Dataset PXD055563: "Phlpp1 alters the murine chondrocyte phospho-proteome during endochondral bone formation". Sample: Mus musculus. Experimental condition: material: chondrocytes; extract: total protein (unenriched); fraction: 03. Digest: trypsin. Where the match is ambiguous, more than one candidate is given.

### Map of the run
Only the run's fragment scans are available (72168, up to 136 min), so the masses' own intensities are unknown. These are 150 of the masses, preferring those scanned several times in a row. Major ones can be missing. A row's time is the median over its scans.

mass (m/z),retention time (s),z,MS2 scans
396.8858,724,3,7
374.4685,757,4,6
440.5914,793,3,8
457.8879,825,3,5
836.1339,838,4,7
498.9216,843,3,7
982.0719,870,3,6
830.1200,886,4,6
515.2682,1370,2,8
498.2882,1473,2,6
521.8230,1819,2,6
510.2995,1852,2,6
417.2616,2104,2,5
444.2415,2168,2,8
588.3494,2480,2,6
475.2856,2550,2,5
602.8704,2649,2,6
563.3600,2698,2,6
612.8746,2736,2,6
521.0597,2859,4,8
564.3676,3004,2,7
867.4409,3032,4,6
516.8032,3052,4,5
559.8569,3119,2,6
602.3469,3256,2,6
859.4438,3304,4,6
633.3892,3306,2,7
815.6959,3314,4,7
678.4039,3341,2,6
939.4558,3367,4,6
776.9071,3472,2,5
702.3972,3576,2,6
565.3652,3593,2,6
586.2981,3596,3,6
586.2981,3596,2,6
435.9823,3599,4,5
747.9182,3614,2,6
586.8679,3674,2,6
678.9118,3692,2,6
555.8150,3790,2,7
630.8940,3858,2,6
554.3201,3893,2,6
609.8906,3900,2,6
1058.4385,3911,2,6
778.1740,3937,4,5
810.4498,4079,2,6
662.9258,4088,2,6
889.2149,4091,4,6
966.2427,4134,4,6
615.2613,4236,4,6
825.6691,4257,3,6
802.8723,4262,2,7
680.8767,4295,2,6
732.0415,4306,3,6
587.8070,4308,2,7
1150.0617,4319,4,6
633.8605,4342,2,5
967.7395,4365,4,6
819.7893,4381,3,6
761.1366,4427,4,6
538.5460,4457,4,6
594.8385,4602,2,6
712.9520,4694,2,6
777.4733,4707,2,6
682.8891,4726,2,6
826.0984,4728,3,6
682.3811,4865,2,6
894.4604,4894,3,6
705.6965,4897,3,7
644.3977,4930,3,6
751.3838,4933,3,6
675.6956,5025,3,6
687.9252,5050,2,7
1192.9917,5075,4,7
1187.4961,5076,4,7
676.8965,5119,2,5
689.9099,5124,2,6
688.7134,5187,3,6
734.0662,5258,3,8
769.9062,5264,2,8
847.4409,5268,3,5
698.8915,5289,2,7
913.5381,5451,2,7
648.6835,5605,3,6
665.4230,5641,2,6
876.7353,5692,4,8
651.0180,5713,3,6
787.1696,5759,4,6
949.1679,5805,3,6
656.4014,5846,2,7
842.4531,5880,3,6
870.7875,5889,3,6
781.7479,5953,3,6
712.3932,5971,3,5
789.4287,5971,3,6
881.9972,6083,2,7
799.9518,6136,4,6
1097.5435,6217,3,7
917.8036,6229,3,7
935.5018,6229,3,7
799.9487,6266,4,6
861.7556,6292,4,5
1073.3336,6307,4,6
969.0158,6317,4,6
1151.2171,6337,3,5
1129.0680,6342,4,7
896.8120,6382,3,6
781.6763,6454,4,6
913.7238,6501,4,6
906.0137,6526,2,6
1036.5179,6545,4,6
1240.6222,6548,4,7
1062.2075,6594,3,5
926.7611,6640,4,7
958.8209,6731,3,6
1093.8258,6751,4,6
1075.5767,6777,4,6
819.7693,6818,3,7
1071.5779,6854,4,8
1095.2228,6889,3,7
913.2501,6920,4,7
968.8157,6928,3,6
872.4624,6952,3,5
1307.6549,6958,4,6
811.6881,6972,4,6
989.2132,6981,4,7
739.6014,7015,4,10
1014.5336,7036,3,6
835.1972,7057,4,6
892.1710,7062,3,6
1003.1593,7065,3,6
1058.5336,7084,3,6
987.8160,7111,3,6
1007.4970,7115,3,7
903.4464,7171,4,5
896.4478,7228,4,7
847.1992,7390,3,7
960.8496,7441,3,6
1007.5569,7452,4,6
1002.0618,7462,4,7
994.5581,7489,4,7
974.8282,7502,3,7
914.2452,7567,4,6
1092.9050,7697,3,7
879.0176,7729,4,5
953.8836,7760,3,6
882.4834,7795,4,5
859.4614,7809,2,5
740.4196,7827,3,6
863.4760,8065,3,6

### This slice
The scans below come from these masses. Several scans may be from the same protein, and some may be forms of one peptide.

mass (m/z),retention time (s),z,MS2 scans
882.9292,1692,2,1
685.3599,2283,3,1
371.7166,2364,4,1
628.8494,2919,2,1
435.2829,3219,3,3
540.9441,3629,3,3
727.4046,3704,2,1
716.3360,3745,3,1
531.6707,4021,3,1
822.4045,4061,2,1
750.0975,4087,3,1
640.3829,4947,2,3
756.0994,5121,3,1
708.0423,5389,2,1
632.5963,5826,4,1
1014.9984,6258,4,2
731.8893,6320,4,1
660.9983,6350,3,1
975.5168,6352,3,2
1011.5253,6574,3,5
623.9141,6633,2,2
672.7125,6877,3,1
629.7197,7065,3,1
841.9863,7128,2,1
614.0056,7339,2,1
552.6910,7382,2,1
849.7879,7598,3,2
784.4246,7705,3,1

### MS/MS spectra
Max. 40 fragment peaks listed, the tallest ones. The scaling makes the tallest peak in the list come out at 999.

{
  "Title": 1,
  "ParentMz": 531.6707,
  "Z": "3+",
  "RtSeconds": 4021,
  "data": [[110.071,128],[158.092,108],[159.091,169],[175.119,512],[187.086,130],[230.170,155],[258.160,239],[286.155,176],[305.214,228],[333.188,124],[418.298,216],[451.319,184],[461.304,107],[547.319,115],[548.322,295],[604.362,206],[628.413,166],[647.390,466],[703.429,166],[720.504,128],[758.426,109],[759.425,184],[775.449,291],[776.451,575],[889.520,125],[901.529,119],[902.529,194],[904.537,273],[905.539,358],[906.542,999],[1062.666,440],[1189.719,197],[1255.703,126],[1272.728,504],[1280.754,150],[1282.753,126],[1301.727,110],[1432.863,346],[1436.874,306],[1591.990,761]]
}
Possible peptides:
* [TMTpro]-VGISPDK[TMTpro]LR [strong, 90%]
Protein: Glycine--tRNA ligase (Gars1, Q9CZD3)
Fragment ions: 175.119 = y1+; 305.214 = tag ion; 1189.719 = y8+; 720.504 = y3+; 158.092 = y1-NH3+; 461.304 = b2+

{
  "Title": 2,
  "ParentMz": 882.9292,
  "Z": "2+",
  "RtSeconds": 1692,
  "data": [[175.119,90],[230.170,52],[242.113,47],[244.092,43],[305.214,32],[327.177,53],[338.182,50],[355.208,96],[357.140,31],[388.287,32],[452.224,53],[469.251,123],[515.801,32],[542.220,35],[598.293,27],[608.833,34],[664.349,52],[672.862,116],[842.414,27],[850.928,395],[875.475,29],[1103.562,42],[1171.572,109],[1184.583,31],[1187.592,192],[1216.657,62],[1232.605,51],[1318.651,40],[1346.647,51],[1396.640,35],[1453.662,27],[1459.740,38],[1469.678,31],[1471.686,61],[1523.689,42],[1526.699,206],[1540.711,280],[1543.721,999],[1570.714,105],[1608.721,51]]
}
Possible peptides:
* [Acetyl]-AQDQGEK[TMTpro]ENPM[Oxidation]R [strong, 90%]
Protein: Large ribosomal subunit protein uL5 (Rpl11, Q9CXW4)
Fragment ions: 850.928 = precursor-CH4SO++; 469.251 = y4-CH4SO+; 355.208 = y3-CH4SO+; 175.119 = y1+; 1216.657 = y8-CH4SO+; 1232.605 = b8+; 1346.647 = b9+; 242.113 = b2+; 1103.562 = b7+; 1318.651 = a9+; 1459.740 = y10-CH4SO+; 542.220 = b5+; 305.214 = tag ion; 357.140 = b3+; 598.293 = y5-CH4SO+

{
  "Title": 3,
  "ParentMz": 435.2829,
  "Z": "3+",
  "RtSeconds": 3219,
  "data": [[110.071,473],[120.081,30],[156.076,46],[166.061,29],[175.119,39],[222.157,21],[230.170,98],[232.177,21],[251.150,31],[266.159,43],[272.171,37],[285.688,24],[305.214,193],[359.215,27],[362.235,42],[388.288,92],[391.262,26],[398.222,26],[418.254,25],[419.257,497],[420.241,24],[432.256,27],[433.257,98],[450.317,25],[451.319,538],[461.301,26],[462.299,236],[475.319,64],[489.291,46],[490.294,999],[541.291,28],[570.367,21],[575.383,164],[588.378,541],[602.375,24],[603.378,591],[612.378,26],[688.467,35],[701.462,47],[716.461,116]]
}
Possible peptides:
* [TMTpro]-GIHGLAK[TMTpro] [strong, 85%]
Protein: Flap endonuclease 1 (Fen1, P39749)
Fragment ions: 451.319 = y1+; 110.071 = imm. H; 305.214 = tag ion; 475.319 = b2+; 362.235 = b1+; 612.378 = b3+; 418.254 = b6-H2O++

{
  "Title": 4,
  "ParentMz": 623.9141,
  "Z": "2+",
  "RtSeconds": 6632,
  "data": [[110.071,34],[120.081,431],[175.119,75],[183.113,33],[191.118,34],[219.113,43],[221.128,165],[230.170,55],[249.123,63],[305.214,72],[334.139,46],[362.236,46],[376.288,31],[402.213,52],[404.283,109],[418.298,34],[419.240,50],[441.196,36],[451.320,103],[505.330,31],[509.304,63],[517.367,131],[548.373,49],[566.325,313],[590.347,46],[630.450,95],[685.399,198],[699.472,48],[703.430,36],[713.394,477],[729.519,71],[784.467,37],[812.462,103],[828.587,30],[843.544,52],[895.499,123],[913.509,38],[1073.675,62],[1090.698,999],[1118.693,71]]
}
Possible peptides:
* [TMTpro]-VLIVVPFR [very strong, 99%]
Protein: U3 small nucleolar RNA-associated protein 25 homolog (Utp25, Q8BTT6)
Fragment ions: 120.081 = imm. F; 517.367 = b2+; 404.283 = b1+; 630.450 = b3+; 175.119 = y1+; 305.214 = tag ion; 729.519 = b4+; 843.544 = y7+; 402.213 = y3-NH3+; 419.240 = y3+; 376.288 = a1+; 828.587 = b5+

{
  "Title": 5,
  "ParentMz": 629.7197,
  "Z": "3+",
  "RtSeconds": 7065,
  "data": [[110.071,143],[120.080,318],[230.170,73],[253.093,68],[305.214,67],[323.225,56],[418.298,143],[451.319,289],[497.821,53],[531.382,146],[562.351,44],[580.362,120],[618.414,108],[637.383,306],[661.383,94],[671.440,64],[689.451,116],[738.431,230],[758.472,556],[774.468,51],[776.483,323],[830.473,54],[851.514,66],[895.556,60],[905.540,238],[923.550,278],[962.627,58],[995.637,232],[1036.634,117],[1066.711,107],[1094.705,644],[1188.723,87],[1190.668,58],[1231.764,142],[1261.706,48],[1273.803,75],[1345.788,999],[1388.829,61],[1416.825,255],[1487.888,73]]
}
Possible peptides:
* [TMTpro]-LLSASFLLTGEK[TMTpro] [very strong, 99%]
Protein: Huntingtin (Htt, P42859)
Fragment ions: 758.472 = b5-H2O+; 776.483 = b5+; 120.080 = imm. F; 637.383 = y3+; 451.319 = y1+; 923.550 = b6+; 905.540 = b6-H2O+; 738.431 = y4+; 531.382 = b2+; 418.298 = b1+; 580.362 = y2+; 1036.634 = b7+; 689.451 = b4+; 618.414 = b3+; 305.214 = tag ion; 851.514 = y5+; 671.440 = b4-H2O+; 895.556 = a6+; 562.351 = y2-H2O+

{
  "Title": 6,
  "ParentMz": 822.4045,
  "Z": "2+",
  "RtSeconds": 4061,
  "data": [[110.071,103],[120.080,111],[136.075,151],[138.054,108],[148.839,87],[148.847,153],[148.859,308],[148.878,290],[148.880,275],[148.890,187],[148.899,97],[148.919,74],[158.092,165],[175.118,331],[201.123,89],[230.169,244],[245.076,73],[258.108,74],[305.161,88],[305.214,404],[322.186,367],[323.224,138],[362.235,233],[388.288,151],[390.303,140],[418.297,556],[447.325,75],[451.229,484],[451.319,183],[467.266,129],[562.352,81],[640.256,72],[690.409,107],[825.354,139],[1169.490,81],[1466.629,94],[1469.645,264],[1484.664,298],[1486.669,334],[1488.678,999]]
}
Possible peptides:
* [TMTpro]-GISQEQMN[Deamidated]EFR [very strong, 98%]
Protein: Alpha-actinin-1 (Actn1, Q7TPR4)
Fragment ions: 451.229 = y3+; 305.214 = tag ion; 322.186 = y2+; 175.118 = y1+; 362.235 = b1+; 158.092 = y1-NH3+; 825.354 = y6+; 120.080 = imm. F; 690.409 = b4+; 305.161 = y2-NH3+; 1169.490 = y9+; 562.352 = b3+; 447.325 = a2+

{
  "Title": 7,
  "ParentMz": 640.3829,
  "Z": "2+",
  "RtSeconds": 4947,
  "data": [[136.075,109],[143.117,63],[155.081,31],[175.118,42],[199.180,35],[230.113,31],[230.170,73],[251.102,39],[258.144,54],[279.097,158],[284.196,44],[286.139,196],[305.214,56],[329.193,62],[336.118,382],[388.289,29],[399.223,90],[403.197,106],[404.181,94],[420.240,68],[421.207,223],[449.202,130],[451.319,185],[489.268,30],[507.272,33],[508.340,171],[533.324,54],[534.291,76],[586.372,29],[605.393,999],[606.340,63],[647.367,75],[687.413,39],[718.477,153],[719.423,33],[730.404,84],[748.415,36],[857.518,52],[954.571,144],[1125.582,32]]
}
Possible peptides:
* YDGIILPGK[TMTpro] [very strong, 99%]
Protein: Large ribosomal subunit protein uL5 (Rpl11, Q9CXW4)
Fragment ions: 605.393 = y3+; 336.118 = b3+; 421.207 = a4+; 286.139 = internal DGI; 451.319 = y1+; 508.340 = y2+; 279.097 = b2+; 718.477 = y4+; 449.202 = b4+; 136.075 = imm. Y; 399.223 = internal DGII; 305.214 = tag ion; 284.196 = internal GII; 251.102 = a2+; 155.081 = internal PG

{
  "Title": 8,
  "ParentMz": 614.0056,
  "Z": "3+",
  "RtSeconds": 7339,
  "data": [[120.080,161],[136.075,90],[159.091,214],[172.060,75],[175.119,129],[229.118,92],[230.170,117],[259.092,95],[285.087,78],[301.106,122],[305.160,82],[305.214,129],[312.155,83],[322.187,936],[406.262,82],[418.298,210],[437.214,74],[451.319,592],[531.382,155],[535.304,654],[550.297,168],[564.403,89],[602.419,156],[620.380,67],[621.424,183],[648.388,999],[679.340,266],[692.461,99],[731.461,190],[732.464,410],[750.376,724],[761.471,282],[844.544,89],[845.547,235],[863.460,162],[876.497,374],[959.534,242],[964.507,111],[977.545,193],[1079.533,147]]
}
Possible peptides:
* [TMTpro]-TELLDTLAEIDFR [very strong, 99%]
Protein: Huntingtin (Htt, P42859)
Fragment ions: 648.388 = b3+; 322.187 = y2+; 750.376 = y6+; 535.304 = b2+; 876.497 = b5+; 761.471 = b4+; 679.340 = y5+; 959.534 = b6-H2O+; 977.545 = b6+; 550.297 = y4+; 863.460 = y7+; 120.080 = imm. F; 1079.533 = y9+; 175.119 = y1+; 305.214 = tag ion; 964.507 = y8+; 229.118 = internal LD; 305.160 = y2-NH3+; 406.262 = b1+; 437.214 = y3+

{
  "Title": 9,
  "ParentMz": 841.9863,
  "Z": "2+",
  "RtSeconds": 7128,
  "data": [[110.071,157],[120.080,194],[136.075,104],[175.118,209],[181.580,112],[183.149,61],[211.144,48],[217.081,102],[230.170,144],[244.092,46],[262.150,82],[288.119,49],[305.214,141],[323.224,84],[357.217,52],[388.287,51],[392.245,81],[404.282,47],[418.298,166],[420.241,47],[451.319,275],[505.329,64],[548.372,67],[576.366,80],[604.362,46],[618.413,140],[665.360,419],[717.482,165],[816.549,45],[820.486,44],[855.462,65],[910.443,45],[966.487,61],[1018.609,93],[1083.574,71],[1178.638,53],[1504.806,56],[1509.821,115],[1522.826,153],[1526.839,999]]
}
Possible peptides:
* [TMTpro]-SLLVVSDLFTER [very strong, 99%]
Protein: Huntingtin (Htt, P42859)
Fragment ions: 665.360 = y5+; 175.118 = y1+; 120.080 = imm. F; 717.482 = b4+; 305.214 = tag ion; 618.413 = b3+; 1018.609 = b7+; 392.245 = b1+; 505.329 = b2+; 966.487 = y8+; 1178.638 = y10+; 816.549 = b5+

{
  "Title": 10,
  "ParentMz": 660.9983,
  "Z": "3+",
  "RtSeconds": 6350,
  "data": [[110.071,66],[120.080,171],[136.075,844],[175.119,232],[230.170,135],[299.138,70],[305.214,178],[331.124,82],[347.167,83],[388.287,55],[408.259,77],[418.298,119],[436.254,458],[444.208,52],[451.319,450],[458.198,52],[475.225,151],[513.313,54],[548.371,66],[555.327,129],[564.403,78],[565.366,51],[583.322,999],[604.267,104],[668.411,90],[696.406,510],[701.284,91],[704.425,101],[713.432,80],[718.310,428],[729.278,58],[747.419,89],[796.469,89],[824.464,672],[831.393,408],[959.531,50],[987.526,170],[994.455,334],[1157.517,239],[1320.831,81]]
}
Possible peptides:
* [TMTpro]-MFLQYYLNEQGDR [very strong, 99%]
Protein: H/ACA ribonucleoprotein complex subunit 3 (Nop10, Q9CQS2)
Fragment ions: 583.322 = b2+; 136.075 = imm. Y; 824.464 = b4+; 696.406 = b3+; 436.254 = b1+; 718.310 = y6+; 831.393 = y7+; 994.455 = y8+; 1157.517 = y9+; 175.119 = y1+; 305.214 = tag ion; 120.080 = imm. F; 987.526 = b5+; 475.225 = y4+; 555.327 = a2+; 604.267 = y5+; 701.284 = y6-NH3+; 668.411 = a3+; 796.469 = a4+; 347.167 = y3+; 408.259 = a1+; 458.198 = y4-NH3+; 959.531 = a5+

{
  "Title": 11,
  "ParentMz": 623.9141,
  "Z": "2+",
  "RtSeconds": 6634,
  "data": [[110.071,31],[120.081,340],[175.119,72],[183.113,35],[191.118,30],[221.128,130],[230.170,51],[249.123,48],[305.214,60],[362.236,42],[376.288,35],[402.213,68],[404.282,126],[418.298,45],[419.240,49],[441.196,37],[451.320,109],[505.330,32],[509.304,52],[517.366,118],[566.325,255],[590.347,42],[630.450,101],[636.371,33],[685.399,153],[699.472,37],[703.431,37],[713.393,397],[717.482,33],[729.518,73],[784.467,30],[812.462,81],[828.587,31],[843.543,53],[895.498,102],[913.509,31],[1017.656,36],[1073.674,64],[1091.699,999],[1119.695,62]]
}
Same precursor as scan 4 and at about the same time. Shared peaks include that scan's b1+, b2+, b3+, b4+, b5+, y1+, y3+ and y7+.
Possible peptides:
* [TMTpro]-VLIVVPFR [very strong, 99%]
Protein: U3 small nucleolar RNA-associated protein 25 homolog (Utp25, Q8BTT6)
Fragment ions: 120.081 = imm. F; 404.282 = b1+; 517.366 = b2+; 630.450 = b3+; 729.518 = b4+; 175.119 = y1+; 402.213 = y3-NH3+; 305.214 = tag ion; 843.543 = y7+; 419.240 = y3+; 376.288 = a1+; 828.587 = b5+

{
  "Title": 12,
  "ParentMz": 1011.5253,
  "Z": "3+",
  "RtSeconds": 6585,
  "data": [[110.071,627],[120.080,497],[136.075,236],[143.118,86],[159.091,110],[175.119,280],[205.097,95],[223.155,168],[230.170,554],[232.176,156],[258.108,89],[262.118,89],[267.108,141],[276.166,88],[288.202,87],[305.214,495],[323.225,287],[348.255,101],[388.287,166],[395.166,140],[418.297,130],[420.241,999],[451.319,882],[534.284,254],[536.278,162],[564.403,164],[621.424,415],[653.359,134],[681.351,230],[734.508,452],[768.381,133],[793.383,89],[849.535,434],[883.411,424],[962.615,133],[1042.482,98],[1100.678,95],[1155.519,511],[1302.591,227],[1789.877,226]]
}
Possible peptides:
* [TMTpro]-N[Deamidated]NFSDTGNFGFGIQEHIDLGIK[TMTpro] [strong, 95%]
Protein: Large ribosomal subunit protein uL5 (Rpl11, Q9CXW4)
Fragment ions: 420.241 = b1+; 451.319 = y1+; 110.071 = imm. H; 1155.519 = b8+; 120.080 = imm. F; 305.214 = tag ion; 734.508 = y4+; 849.535 = y5+; 883.411 = b5+; 621.424 = y3+; 534.284 = b2+; 681.351 = b3+; 1302.591 = b9+; 564.403 = y2+; 267.108 = internal EH; 395.166 = internal QEH; 653.359 = a3+; 768.381 = b4+; 962.615 = y6+; 205.097 = internal FG; 262.118 = internal NF; 258.108 = internal QE

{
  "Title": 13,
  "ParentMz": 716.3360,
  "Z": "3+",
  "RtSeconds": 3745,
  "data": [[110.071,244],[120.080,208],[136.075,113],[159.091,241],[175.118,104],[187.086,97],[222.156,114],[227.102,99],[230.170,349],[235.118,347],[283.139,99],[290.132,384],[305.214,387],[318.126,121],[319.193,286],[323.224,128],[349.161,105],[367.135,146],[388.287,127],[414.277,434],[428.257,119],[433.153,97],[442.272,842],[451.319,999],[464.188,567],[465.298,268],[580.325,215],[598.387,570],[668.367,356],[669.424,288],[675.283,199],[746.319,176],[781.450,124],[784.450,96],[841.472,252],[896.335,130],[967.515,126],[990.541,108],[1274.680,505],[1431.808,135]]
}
Possible peptides:
* MWDPHNDPNAQGDAFK[TMTpro] [very strong, 99%]
Protein: U1 small nuclear ribonucleoprotein 70 kDa (Snrnp70, Q62376)
Fragment ions: 451.319 = y1+; 598.387 = y2+; 464.188 = internal DPHN; 305.214 = tag ion; 290.132 = a2+; 669.424 = y3+; 841.472 = y5+; 110.071 = imm. H; 159.091 = imm. W; 120.080 = imm. F; 675.283 = internal PHNDPN; 367.135 = internal HND; 896.335 = b7+; 318.126 = b2+; 349.161 = internal PHN; 283.139 = internal PNA; 433.153 = b3+; 784.450 = y4+

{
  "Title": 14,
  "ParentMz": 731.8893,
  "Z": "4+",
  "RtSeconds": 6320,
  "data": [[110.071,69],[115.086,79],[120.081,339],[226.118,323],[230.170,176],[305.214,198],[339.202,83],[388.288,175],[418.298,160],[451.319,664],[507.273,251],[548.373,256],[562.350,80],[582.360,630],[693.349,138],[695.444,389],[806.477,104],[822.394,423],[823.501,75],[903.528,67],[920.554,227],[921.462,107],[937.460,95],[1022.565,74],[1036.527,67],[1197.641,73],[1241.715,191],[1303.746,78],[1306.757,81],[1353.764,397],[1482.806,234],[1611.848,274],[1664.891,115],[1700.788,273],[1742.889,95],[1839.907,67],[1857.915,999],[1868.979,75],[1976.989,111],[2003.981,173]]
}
Possible peptides:
* [TMTpro]-SDWEVK[TMTpro]EEMDFPQLMK[TMTpro] [very strong, 99%]
Protein: Eukaryotic translation initiation factor 3 subunit D (Eif3d, O70194)
Fragment ions: 1857.915 = b10+; 451.319 = y1+; 582.360 = y2+; 822.394 = b4+; 1353.764 = b6+; 695.444 = y3+; 120.081 = imm. F; 226.118 = internal PQ; 1611.848 = b8+; 507.273 = b2+; 1482.806 = b7+; 920.554 = y5+; 305.214 = tag ion; 693.349 = b3+; 921.462 = b5+; 806.477 = y4-NH3+; 1742.889 = b9+; 339.202 = internal PQL; 562.350 = internal K[TMTpro]E; 823.501 = y4+; 1839.907 = b10-H2O+; 903.528 = y5-NH3+

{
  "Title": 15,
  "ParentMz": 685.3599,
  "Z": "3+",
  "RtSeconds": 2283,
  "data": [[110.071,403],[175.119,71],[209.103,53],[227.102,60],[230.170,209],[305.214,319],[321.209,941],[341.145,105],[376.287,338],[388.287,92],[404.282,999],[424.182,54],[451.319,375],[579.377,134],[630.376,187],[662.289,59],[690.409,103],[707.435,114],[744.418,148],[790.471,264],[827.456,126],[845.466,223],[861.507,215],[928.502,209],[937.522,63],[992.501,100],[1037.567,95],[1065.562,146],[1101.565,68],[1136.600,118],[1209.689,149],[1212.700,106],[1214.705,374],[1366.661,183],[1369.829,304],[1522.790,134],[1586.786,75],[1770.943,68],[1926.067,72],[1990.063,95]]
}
Possible peptides:
* [TMTpro]-VPENTM[Oxidation]HAM[Oxidation]QQK[TMTpro] [very strong, 99%]
Protein: Alpha-actinin-1 (Actn1, Q7TPR4)
Fragment ions: 404.282 = b1+; 110.071 = imm. H; 451.319 = y1+; 376.287 = a1+; 305.214 = tag ion; 790.471 = y4-CH4SO+; 845.466 = b5+; 861.507 = y5-CH4SO+; 928.502 = b6-CH4SO+; 630.376 = b3+; 744.418 = b4+; 1065.562 = b7-CH4SO+; 579.377 = y2+; 827.456 = b5-H2O+; 1136.600 = b8-CH4SO+; 707.435 = y3+; 341.145 = internal PEN; 690.409 = y3-NH3+; 992.501 = b6+; 1586.786 = y11-CH4SO+; 227.102 = internal PE; 209.103 = internal HA

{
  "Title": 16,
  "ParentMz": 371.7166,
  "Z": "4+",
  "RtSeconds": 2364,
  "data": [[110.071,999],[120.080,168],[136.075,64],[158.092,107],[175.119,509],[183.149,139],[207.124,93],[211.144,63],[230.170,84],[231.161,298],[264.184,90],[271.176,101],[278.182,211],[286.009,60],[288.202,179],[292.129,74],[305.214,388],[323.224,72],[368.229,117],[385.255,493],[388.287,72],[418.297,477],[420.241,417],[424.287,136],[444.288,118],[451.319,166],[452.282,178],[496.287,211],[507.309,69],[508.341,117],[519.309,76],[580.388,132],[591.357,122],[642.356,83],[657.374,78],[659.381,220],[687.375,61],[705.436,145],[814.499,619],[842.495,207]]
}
Possible peptides:
* [TMTpro]-RFPHEQPLR [very strong, 99%]
Protein: Large ribosomal subunit protein mL38 (Mrpl38, Q8K2M0)
Fragment ions: 110.071 = imm. H; 814.499 = a4+; 175.119 = y1+; 385.255 = y3+; 305.214 = tag ion; 231.161 = b1++; 496.287 = y4-NH3+; 842.495 = b4+; 288.202 = y2+; 120.080 = imm. F; 705.436 = b3+; 183.149 = internal PL-CO; 580.388 = a2+; 591.357 = b2-NH3+; 368.229 = y3-NH3+; 158.092 = y1-NH3+; 271.176 = y2-NH3+; 642.356 = y5+; 211.144 = internal PL

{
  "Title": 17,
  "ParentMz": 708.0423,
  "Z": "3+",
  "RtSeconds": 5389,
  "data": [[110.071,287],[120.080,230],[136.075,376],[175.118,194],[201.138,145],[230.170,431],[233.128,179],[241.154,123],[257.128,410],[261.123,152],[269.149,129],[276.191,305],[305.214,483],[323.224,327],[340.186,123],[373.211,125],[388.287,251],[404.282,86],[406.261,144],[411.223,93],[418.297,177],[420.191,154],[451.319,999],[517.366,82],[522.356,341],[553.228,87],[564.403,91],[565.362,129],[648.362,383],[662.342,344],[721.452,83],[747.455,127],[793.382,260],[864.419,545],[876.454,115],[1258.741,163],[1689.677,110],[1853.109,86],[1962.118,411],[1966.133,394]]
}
Possible peptides: no reliable match

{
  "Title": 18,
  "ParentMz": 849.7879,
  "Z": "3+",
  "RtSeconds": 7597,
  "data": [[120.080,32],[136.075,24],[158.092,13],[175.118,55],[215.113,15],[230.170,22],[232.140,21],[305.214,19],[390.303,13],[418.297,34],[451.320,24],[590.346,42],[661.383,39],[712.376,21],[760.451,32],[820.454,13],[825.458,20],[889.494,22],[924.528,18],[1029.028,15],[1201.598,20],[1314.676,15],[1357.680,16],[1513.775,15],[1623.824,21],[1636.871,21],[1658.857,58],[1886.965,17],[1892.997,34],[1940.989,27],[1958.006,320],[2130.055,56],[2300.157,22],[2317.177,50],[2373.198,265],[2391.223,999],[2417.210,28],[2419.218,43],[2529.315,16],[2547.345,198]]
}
Possible peptides:
* [TMTpro]-LGDAVEQGVINNSVLGYFIGR with a sodium ion in place of a proton (+21.982 Da) (unlocalised) [strong, 90%]
Protein: Glycine--tRNA ligase (Gars1, Q9CZD3)
Fragment ions: 1958.006 = y18+; 2547.345 = precursor+; 2130.055 = y20+; 175.118 = y1+; 590.346 = b3+; 661.383 = b4+; 418.297 = b1+; 1892.997 = b16+; 120.080 = imm. F; 760.451 = b5+; 1940.989 = y18-NH3+; 136.075 = imm. Y; 712.376 = y6+; 232.140 = y2+; 1623.824 = b13+; 1636.871 = y15+; 825.458 = y7+; 305.214 = tag ion; 924.528 = y8+; 1886.965 = y17+; 215.113 = y2-NH3+; 158.092 = y1-NH3+; 390.303 = a1+

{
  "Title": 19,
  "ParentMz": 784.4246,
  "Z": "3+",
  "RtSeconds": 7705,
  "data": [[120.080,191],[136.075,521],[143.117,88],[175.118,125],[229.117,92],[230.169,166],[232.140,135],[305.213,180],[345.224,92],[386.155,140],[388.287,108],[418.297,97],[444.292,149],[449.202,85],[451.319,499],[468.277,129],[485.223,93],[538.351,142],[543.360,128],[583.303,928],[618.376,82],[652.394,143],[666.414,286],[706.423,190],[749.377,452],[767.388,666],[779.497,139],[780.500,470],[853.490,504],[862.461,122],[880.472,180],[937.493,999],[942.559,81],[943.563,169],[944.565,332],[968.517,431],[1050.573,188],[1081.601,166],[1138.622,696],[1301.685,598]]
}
Possible peptides:
* [TMTpro]-YDPSIGIYGLDFYVVLGR [very strong, 99%]
Protein: Large ribosomal subunit protein uL5 (Rpl11, Q9CXW4)
Fragment ions: 937.493 = b6+; 583.303 = b2+; 1138.622 = y10+; 767.388 = b4+; 1301.685 = y11+; 136.075 = imm. Y; 853.490 = y7+; 749.377 = b4-H2O+; 968.517 = y8+; 120.080 = imm. F; 706.423 = y6+; 1050.573 = b7+; 880.472 = b5+; 305.213 = tag ion; 1081.601 = y9+; 444.292 = y4+; 232.140 = y2+; 468.277 = b1+; 543.360 = y5+; 175.118 = y1+; 862.461 = b5-H2O+; 345.224 = y3+; 229.117 = internal LD; 449.202 = internal YGLD

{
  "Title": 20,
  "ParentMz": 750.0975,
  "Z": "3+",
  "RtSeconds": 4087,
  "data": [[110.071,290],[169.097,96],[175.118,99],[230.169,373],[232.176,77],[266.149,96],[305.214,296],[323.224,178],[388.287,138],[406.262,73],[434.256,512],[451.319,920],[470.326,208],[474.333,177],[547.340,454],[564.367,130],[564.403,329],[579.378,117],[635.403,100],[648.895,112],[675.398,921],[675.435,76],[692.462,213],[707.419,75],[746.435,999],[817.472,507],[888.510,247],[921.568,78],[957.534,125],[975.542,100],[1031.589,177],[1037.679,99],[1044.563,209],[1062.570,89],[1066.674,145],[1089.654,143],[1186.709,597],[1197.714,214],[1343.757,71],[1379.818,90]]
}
Possible peptides:
* [TMTpro]-EIQAAASSPPATQQLK[TMTpro] [very strong, 99%]
Protein: U3 small nucleolar RNA-associated protein 25 homolog (Utp25, Q8BTT6)
Fragment ions: 746.435 = b4+; 675.398 = b3+; 451.319 = y1+; 1186.709 = y8+; 434.256 = b1+; 817.472 = b5+; 547.340 = b2+; 564.403 = y2+; 305.214 = tag ion; 888.510 = b6+; 692.462 = y3+; 1044.563 = b8-H2O+; 1089.654 = y7+; 957.534 = b7-H2O+; 975.542 = b7+; 169.097 = internal PA; 266.149 = internal PPA; 1062.570 = b8+; 921.568 = y5+; 675.435 = y3-NH3+; 406.262 = a1+; 1343.757 = y10-NH3+

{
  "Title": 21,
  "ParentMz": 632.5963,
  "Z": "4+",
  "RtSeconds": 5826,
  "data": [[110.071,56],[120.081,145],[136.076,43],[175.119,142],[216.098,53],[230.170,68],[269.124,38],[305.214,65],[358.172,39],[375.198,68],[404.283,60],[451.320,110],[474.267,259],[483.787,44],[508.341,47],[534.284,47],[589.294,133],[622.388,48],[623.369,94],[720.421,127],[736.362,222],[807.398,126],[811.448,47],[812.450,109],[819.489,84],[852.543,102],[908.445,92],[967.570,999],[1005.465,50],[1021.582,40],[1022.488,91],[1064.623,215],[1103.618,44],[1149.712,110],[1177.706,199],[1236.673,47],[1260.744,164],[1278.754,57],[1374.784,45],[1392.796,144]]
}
Possible peptides:
* [TMTpro]-K[TMTpro]DDPLTNLNTAFDVAER [very strong, 99%]
Protein: Alpha-actinin-1 (Actn1, Q7TPR4)
Fragment ions: 967.570 = b3+; 474.267 = y4+; 736.362 = y6+; 1064.623 = b4+; 1177.706 = b5+; 1260.744 = b6-H2O+; 120.081 = imm. F; 1392.796 = b7+; 175.119 = y1+; 589.294 = y5+; 807.398 = y7+; 1149.712 = a5+; 852.543 = b2+; 908.445 = y8+; 1022.488 = y9+; 375.198 = y3+; 305.214 = tag ion; 1278.754 = b6+; 216.098 = internal TN; 1005.465 = y9-NH3+; 1374.784 = b7-H2O+; 358.172 = y3-NH3+

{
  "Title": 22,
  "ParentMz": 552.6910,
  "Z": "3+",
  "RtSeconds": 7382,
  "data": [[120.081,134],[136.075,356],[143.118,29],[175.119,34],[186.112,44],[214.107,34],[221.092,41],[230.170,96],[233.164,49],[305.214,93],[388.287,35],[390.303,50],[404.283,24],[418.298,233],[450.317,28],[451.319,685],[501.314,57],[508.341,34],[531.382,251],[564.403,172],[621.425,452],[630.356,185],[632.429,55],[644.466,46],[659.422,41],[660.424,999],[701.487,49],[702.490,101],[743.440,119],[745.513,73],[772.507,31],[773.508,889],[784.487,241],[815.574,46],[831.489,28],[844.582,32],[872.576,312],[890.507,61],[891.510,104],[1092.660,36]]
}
Possible peptides:
* [TMTpro]-LLELVYGIK[TMTpro] [very strong, 99%]
Protein: Immunity-related GTPase family M protein 1 (Irgm1, Q60766)
Fragment ions: 660.424 = b3+; 773.508 = b4+; 451.319 = y1+; 621.425 = y3+; 136.075 = imm. Y; 872.576 = b5+; 531.382 = b2+; 784.487 = y4+; 418.298 = b1+; 564.403 = y2+; 305.214 = tag ion; 745.513 = a4+; 632.429 = a3+; 390.303 = a1+; 221.092 = internal YG; 1092.660 = b7+; 844.582 = a5+

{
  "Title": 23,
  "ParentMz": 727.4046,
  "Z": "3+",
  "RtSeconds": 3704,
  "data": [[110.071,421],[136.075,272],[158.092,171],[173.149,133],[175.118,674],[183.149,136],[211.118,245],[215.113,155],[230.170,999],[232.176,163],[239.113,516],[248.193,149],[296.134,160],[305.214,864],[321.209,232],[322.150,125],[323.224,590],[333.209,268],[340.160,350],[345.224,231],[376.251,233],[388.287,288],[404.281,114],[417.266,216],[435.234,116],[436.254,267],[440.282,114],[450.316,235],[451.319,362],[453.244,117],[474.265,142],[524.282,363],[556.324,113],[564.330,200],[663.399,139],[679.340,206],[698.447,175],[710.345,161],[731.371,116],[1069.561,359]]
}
Possible peptides:
* [TMTpro]-MQDK[TMTpro]PLQQEELGR [very strong, 99%]
Protein: Ribosomal RNA processing protein 1 homolog A (Rrp1, P56183)
Fragment ions: 305.214 = tag ion; 175.118 = y1+; 1069.561 = y9+; 436.254 = b1+; 345.224 = y3+; 679.340 = b3+; 158.092 = y1-NH3+; 215.113 = y2-NH3+; 474.265 = y4+; 731.371 = y6+; 556.324 = b4++

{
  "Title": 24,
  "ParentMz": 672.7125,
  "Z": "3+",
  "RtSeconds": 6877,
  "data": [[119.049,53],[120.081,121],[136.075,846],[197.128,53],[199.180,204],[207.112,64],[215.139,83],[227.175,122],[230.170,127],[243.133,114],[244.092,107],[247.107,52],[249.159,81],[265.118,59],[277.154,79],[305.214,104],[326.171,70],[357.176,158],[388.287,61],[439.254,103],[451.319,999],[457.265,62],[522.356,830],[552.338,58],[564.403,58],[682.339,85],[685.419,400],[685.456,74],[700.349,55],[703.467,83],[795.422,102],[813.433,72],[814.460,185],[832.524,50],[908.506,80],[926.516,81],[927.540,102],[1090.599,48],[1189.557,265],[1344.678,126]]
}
Possible peptides:
* LLETIDQLYLEYAK[TMTpro] [very strong, 99%]
Protein: Alpha-actinin-1 (Actn1, Q7TPR4)
Fragment ions: 451.319 = y1+; 136.075 = imm. Y; 522.356 = y2+; 685.419 = y3+; 199.180 = a2+; 814.460 = y4+; 357.176 = internal IDQ; 227.175 = b2+; 243.133 = internal LE; 244.092 = internal DQ; 305.214 = tag ion; 439.254 = b4-H2O+; 927.540 = y5+; 795.422 = b7-H2O+; 215.139 = internal TI; 249.159 = internal LY-CO; 926.516 = b8+; 908.506 = b8-H2O+; 277.154 = internal LY; 813.433 = b7+; 457.265 = b4+; 552.338 = b5-H2O+; 197.128 = internal TI-H2O; 1090.599 = y6+

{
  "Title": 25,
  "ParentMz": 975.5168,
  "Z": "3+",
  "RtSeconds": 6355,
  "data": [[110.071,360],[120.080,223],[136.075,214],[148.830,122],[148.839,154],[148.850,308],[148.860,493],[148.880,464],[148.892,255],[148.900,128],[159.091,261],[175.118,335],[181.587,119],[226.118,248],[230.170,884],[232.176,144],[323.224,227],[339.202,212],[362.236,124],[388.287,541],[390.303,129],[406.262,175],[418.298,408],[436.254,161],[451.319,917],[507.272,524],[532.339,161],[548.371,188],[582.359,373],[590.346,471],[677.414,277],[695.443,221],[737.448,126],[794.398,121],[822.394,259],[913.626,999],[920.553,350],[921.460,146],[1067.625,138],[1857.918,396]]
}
The same neutral mass as scan 14, at another charge. Shared peaks include that scan's b2+, b4+, b5+, b10+, y1+, y2+, y3+ and y5+.
Possible peptides:
* [TMTpro]-SDWEVK[TMTpro]EEMDFPQLMK[TMTpro] [very strong, 99%]
Protein: Eukaryotic translation initiation factor 3 subunit D (Eif3d, O70194)
Fragment ions: 451.319 = y1+; 507.272 = b2+; 1857.918 = b10+; 582.359 = y2+; 920.553 = y5+; 159.091 = imm. W; 822.394 = b4+; 120.080 = imm. F; 695.443 = y3+; 339.202 = internal PQL; 921.460 = b5+; 1067.625 = y6+; 794.398 = a4+

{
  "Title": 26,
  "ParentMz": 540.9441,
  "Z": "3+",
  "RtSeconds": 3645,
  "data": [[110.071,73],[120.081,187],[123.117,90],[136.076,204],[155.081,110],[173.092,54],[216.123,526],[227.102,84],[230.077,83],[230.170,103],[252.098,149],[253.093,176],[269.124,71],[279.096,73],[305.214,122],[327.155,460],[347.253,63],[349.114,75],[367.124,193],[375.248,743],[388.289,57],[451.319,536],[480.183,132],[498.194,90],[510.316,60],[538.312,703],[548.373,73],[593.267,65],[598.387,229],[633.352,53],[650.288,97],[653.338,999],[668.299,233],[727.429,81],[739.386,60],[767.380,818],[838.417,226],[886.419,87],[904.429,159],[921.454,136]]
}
Possible peptides:
* DHSGTLGPEEFK[TMTpro] [very strong, 99%]
Protein: Alpha-actinin-1 (Actn1, Q7TPR4)
Fragment ions: 451.319 = y1+; 668.299 = b7+; 598.387 = y2+; 120.081 = imm. F; 253.093 = b2+; 480.183 = b5-H2O+; 305.214 = tag ion; 650.288 = b7-H2O+; 498.194 = b5+; 727.429 = y3+; 110.071 = imm. H; 593.267 = b6-H2O+

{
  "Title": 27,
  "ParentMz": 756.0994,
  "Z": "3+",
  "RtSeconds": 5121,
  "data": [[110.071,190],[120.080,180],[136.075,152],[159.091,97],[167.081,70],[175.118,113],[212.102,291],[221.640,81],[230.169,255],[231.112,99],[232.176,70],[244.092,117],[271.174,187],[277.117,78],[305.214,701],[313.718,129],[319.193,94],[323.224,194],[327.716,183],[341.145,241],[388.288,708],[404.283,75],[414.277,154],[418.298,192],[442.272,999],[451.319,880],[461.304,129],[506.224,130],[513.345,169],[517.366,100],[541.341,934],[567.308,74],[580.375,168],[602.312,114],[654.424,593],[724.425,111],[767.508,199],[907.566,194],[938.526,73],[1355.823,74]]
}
Possible peptides:
* [TMTpro]-HVILGTQQFK[TMTpro]PNEF [strong, 90%]
Protein: Eukaryotic translation initiation factor 3 subunit D (Eif3d, O70194)
Fragment ions: 442.272 = b1+; 541.341 = b2+; 305.214 = tag ion; 654.424 = b3+; 212.102 = internal PN; 341.145 = internal PNE; 767.508 = b4+; 907.566 = b6-H2O+; 110.071 = imm. H; 271.174 = b2++; 327.716 = b3++; 120.080 = imm. F; 513.345 = a2+; 580.375 = internal FK[TMTpro]; 414.277 = a1+; 506.224 = y4+; 244.092 = internal NE; 221.640 = b1++; 277.117 = y2-H2O+; 938.526 = y5+

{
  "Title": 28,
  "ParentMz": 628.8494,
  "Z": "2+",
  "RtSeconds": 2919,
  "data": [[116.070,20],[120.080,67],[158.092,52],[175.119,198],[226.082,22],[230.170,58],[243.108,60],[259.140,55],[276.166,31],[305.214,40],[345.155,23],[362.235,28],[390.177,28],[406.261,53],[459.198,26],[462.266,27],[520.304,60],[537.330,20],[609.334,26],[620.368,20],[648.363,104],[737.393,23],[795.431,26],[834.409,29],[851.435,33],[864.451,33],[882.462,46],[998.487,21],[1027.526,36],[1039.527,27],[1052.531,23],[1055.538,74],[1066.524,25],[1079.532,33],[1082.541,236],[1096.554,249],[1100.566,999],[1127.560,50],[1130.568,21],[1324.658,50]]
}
Possible peptides:
* [TMTpro]-TNQFSVTR [very strong, 99%]
Protein: Endoplasmic reticulum-Golgi intermediate compartment protein 3 (Ergic3, Q9CQE7)
Fragment ions: 175.119 = y1+; 648.363 = b3+; 120.080 = imm. F; 520.304 = b2+; 259.140 = y2-NH3+; 406.261 = b1+; 158.092 = y1-NH3+; 882.462 = b5+; 305.214 = tag ion; 864.451 = b5-H2O+; 851.435 = y7+; 276.166 = y2+; 834.409 = y7-NH3+; 390.177 = internal NQF; 462.266 = y4+; 609.334 = y5+; 795.431 = b4+; 737.393 = y6+; 620.368 = a3+

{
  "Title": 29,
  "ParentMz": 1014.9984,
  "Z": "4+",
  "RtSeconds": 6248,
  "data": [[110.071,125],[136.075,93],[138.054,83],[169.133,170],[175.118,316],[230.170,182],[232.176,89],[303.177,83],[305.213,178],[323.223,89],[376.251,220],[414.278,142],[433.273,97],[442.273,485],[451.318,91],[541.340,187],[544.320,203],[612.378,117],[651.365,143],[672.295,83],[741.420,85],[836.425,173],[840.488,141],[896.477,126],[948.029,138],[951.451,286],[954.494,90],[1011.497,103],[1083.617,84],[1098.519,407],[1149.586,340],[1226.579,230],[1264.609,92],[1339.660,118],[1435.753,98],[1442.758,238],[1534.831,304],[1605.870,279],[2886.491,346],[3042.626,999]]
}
Possible peptides:
* [TMTpro]-AGPEADK[TMTpro]EQAWDDEENAGPVLQFDYEALANR [strong, 90%]
Protein: Ribosomal RNA processing protein 1 homolog A (Rrp1, P56183)
Fragment ions: 1098.519 = y9+; 175.118 = y1+; 1534.831 = b9+; 951.451 = y8+; 1605.870 = b10+; 1226.579 = y10+; 376.251 = b1+; 544.320 = y5+; 305.213 = tag ion; 836.425 = y7+; 896.477 = b11++; 1339.660 = y11+; 1011.497 = b13++; 433.273 = b2+; 136.075 = imm. Y
Probable second peptide in the scan: [TMTpro]-HVAEVLEYTK[TMTpro]DEQLESLFQR [z=3] - 303.177 = y2+; 541.340 = b2+; 612.378 = b3+; 741.420 = b4+; 840.488 = b5+; 1149.586 = y9+; 1264.609 = y10+

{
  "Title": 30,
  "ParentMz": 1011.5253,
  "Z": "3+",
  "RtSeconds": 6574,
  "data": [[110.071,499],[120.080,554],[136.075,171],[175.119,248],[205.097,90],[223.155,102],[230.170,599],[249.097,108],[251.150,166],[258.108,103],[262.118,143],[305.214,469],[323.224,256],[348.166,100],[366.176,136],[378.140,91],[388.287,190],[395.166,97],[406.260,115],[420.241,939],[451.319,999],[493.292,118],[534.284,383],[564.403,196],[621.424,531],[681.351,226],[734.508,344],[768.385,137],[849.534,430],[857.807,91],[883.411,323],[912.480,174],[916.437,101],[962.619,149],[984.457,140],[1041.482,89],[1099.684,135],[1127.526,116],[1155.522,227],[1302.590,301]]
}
Same precursor as scan 12 and at about the same time. Shared peaks include that scan's b8+, b9+, y1+, y2+, y3+, y4+, y5+ and y6+.
Possible peptides:
* [TMTpro]-N[Deamidated]NFSDTGNFGFGIQEHIDLGIK[TMTpro] [strong, 95%]
* [TMTpro]-NN[Deamidated]FSDTGNFGFGIQEHIDLGIK[TMTpro] [very weak, 5%]
Same sequence; the site is what is uncertain.
Protein: Large ribosomal subunit protein uL5 (Rpl11, Q9CXW4)
Fragment ions, taking the likeliest candidate: 451.319 = y1+; 420.241 = b1+; 120.080 = imm. F; 621.424 = y3+; 110.071 = imm. H; 305.214 = tag ion; 849.534 = y5+; 534.284 = b2+; 734.508 = y4+; 883.411 = b5+; 1302.590 = b9+; 1155.522 = b8+; 681.351 = b3+; 564.403 = y2+; 251.150 = internal HI; 962.619 = y6+; 262.118 = internal NF; 984.457 = b6+; 768.385 = b4+; 366.176 = internal HID; 1099.684 = y7+; 1127.526 = a8+; 258.108 = internal QE; 223.155 = internal HI-CO; 395.166 = internal QEH; 205.097 = internal FG; 1041.482 = b7+

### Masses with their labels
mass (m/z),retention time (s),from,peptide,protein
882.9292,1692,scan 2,[Acetyl]-AQDQGEK[TMTpro]ENPM[Oxidation]R,Rpl11
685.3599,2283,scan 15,[TMTpro]-VPENTM[Oxidation]HAM[Oxidation]QQK[TMTpro],Actn1
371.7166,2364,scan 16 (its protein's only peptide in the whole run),[TMTpro]-RFPHEQPLR,Mrpl38 (rests on one peptide)
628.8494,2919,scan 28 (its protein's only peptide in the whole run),[TMTpro]-TNQFSVTR,Ergic3 (rests on one peptide)
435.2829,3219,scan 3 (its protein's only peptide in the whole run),[TMTpro]-GIHGLAK[TMTpro],Fen1 (rests on one peptide)
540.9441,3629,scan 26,DHSGTLGPEEFK[TMTpro],Actn1
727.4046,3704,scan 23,[TMTpro]-MQDK[TMTpro]PLQQEELGR,Rrp1
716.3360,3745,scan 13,MWDPHNDPNAQGDAFK[TMTpro],Snrnp70
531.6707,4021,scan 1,[TMTpro]-VGISPDK[TMTpro]LR,Gars1
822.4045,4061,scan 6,[TMTpro]-GISQEQMN[Deamidated]EFR,Actn1
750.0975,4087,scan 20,[TMTpro]-EIQAAASSPPATQQLK[TMTpro],Utp25
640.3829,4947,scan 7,YDGIILPGK[TMTpro],Rpl11
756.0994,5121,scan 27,[TMTpro]-HVILGTQQFK[TMTpro]PNEF,Eif3d
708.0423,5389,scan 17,unassigned,-
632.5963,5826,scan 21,[TMTpro]-K[TMTpro]DDPLTNLNTAFDVAER,Actn1
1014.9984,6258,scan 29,[TMTpro]-AGPEADK[TMTpro]EQAWDDEENAGPVLQFDYEALANR,Rrp1
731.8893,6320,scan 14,[TMTpro]-SDWEVK[TMTpro]EEMDFPQLMK[TMTpro],Eif3d
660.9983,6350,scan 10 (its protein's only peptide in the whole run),[TMTpro]-MFLQYYLNEQGDR,Nop10 (rests on one peptide)
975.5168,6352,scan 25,[TMTpro]-SDWEVK[TMTpro]EEMDFPQLMK[TMTpro],Eif3d
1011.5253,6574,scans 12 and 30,[TMTpro]-N[Deamidated]NFSDTGNFGFGIQEHIDLGIK[TMTpro],Rpl11
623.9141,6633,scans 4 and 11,[TMTpro]-VLIVVPFR,Utp25
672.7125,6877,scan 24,LLETIDQLYLEYAK[TMTpro],Actn1
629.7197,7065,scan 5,[TMTpro]-LLSASFLLTGEK[TMTpro],Htt
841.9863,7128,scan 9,[TMTpro]-SLLVVSDLFTER,Htt
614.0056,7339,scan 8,[TMTpro]-TELLDTLAEIDFR,Htt
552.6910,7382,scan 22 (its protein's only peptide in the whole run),[TMTpro]-LLELVYGIK[TMTpro],Irgm1 (rests on one peptide)
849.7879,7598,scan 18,"[TMTpro]-LGDAVEQGVINNSVLGYFIGR plus a sodium ion in place of a proton (+21.982 Da), site not determined",Gars1
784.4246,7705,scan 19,[TMTpro]-YDPSIGIYGLDFYVVLGR,Rpl11

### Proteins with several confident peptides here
- Scans 1 and 18: 2 peptides of Glycine--tRNA ligase (Gars1, Q9CZD3). These scans cover residues 382-402 and 410-418 of its 729 residues.
- Scans 2, 7, 12, 19 and 30: 4 peptides of Large ribosomal subunit protein uL5 (Rpl11, Q9CXW4). These scans cover residues 2-13, 97-136 and 170-178 of its 178 residues.
- Scans 4, 11 and 20: 2 peptides of U3 small nucleolar RNA-associated protein 25 homolog (Utp25, Q8BTT6). These scans cover residues 218-233 and 371-378 of its 772 residues.
- Scans 5, 8 and 9: 3 peptides of Huntingtin (Htt, P42859). These scans cover residues 667-678, 846-858 and 2680-2691 of its 3119 residues.
- Scans 6, 15, 21, 24 and 26: 5 peptides of Alpha-actinin-1 (Actn1, Q7TPR4). These scans cover residues 198-214, 301-312, 503-516, 742-752 and 761-772 of its 892 residues.
- Scans 14, 25 and 27: 2 peptides of Eukaryotic translation initiation factor 3 subunit D (Eif3d, O70194). These scans cover residues 166-181 and 463-476 of its 548 residues.
- Scans 23 and 29: 2 peptides of Ribosomal RNA processing protein 1 homolog A (Rrp1, P56183). These scans cover residues 65-77 and 332-362 of its 494 residues.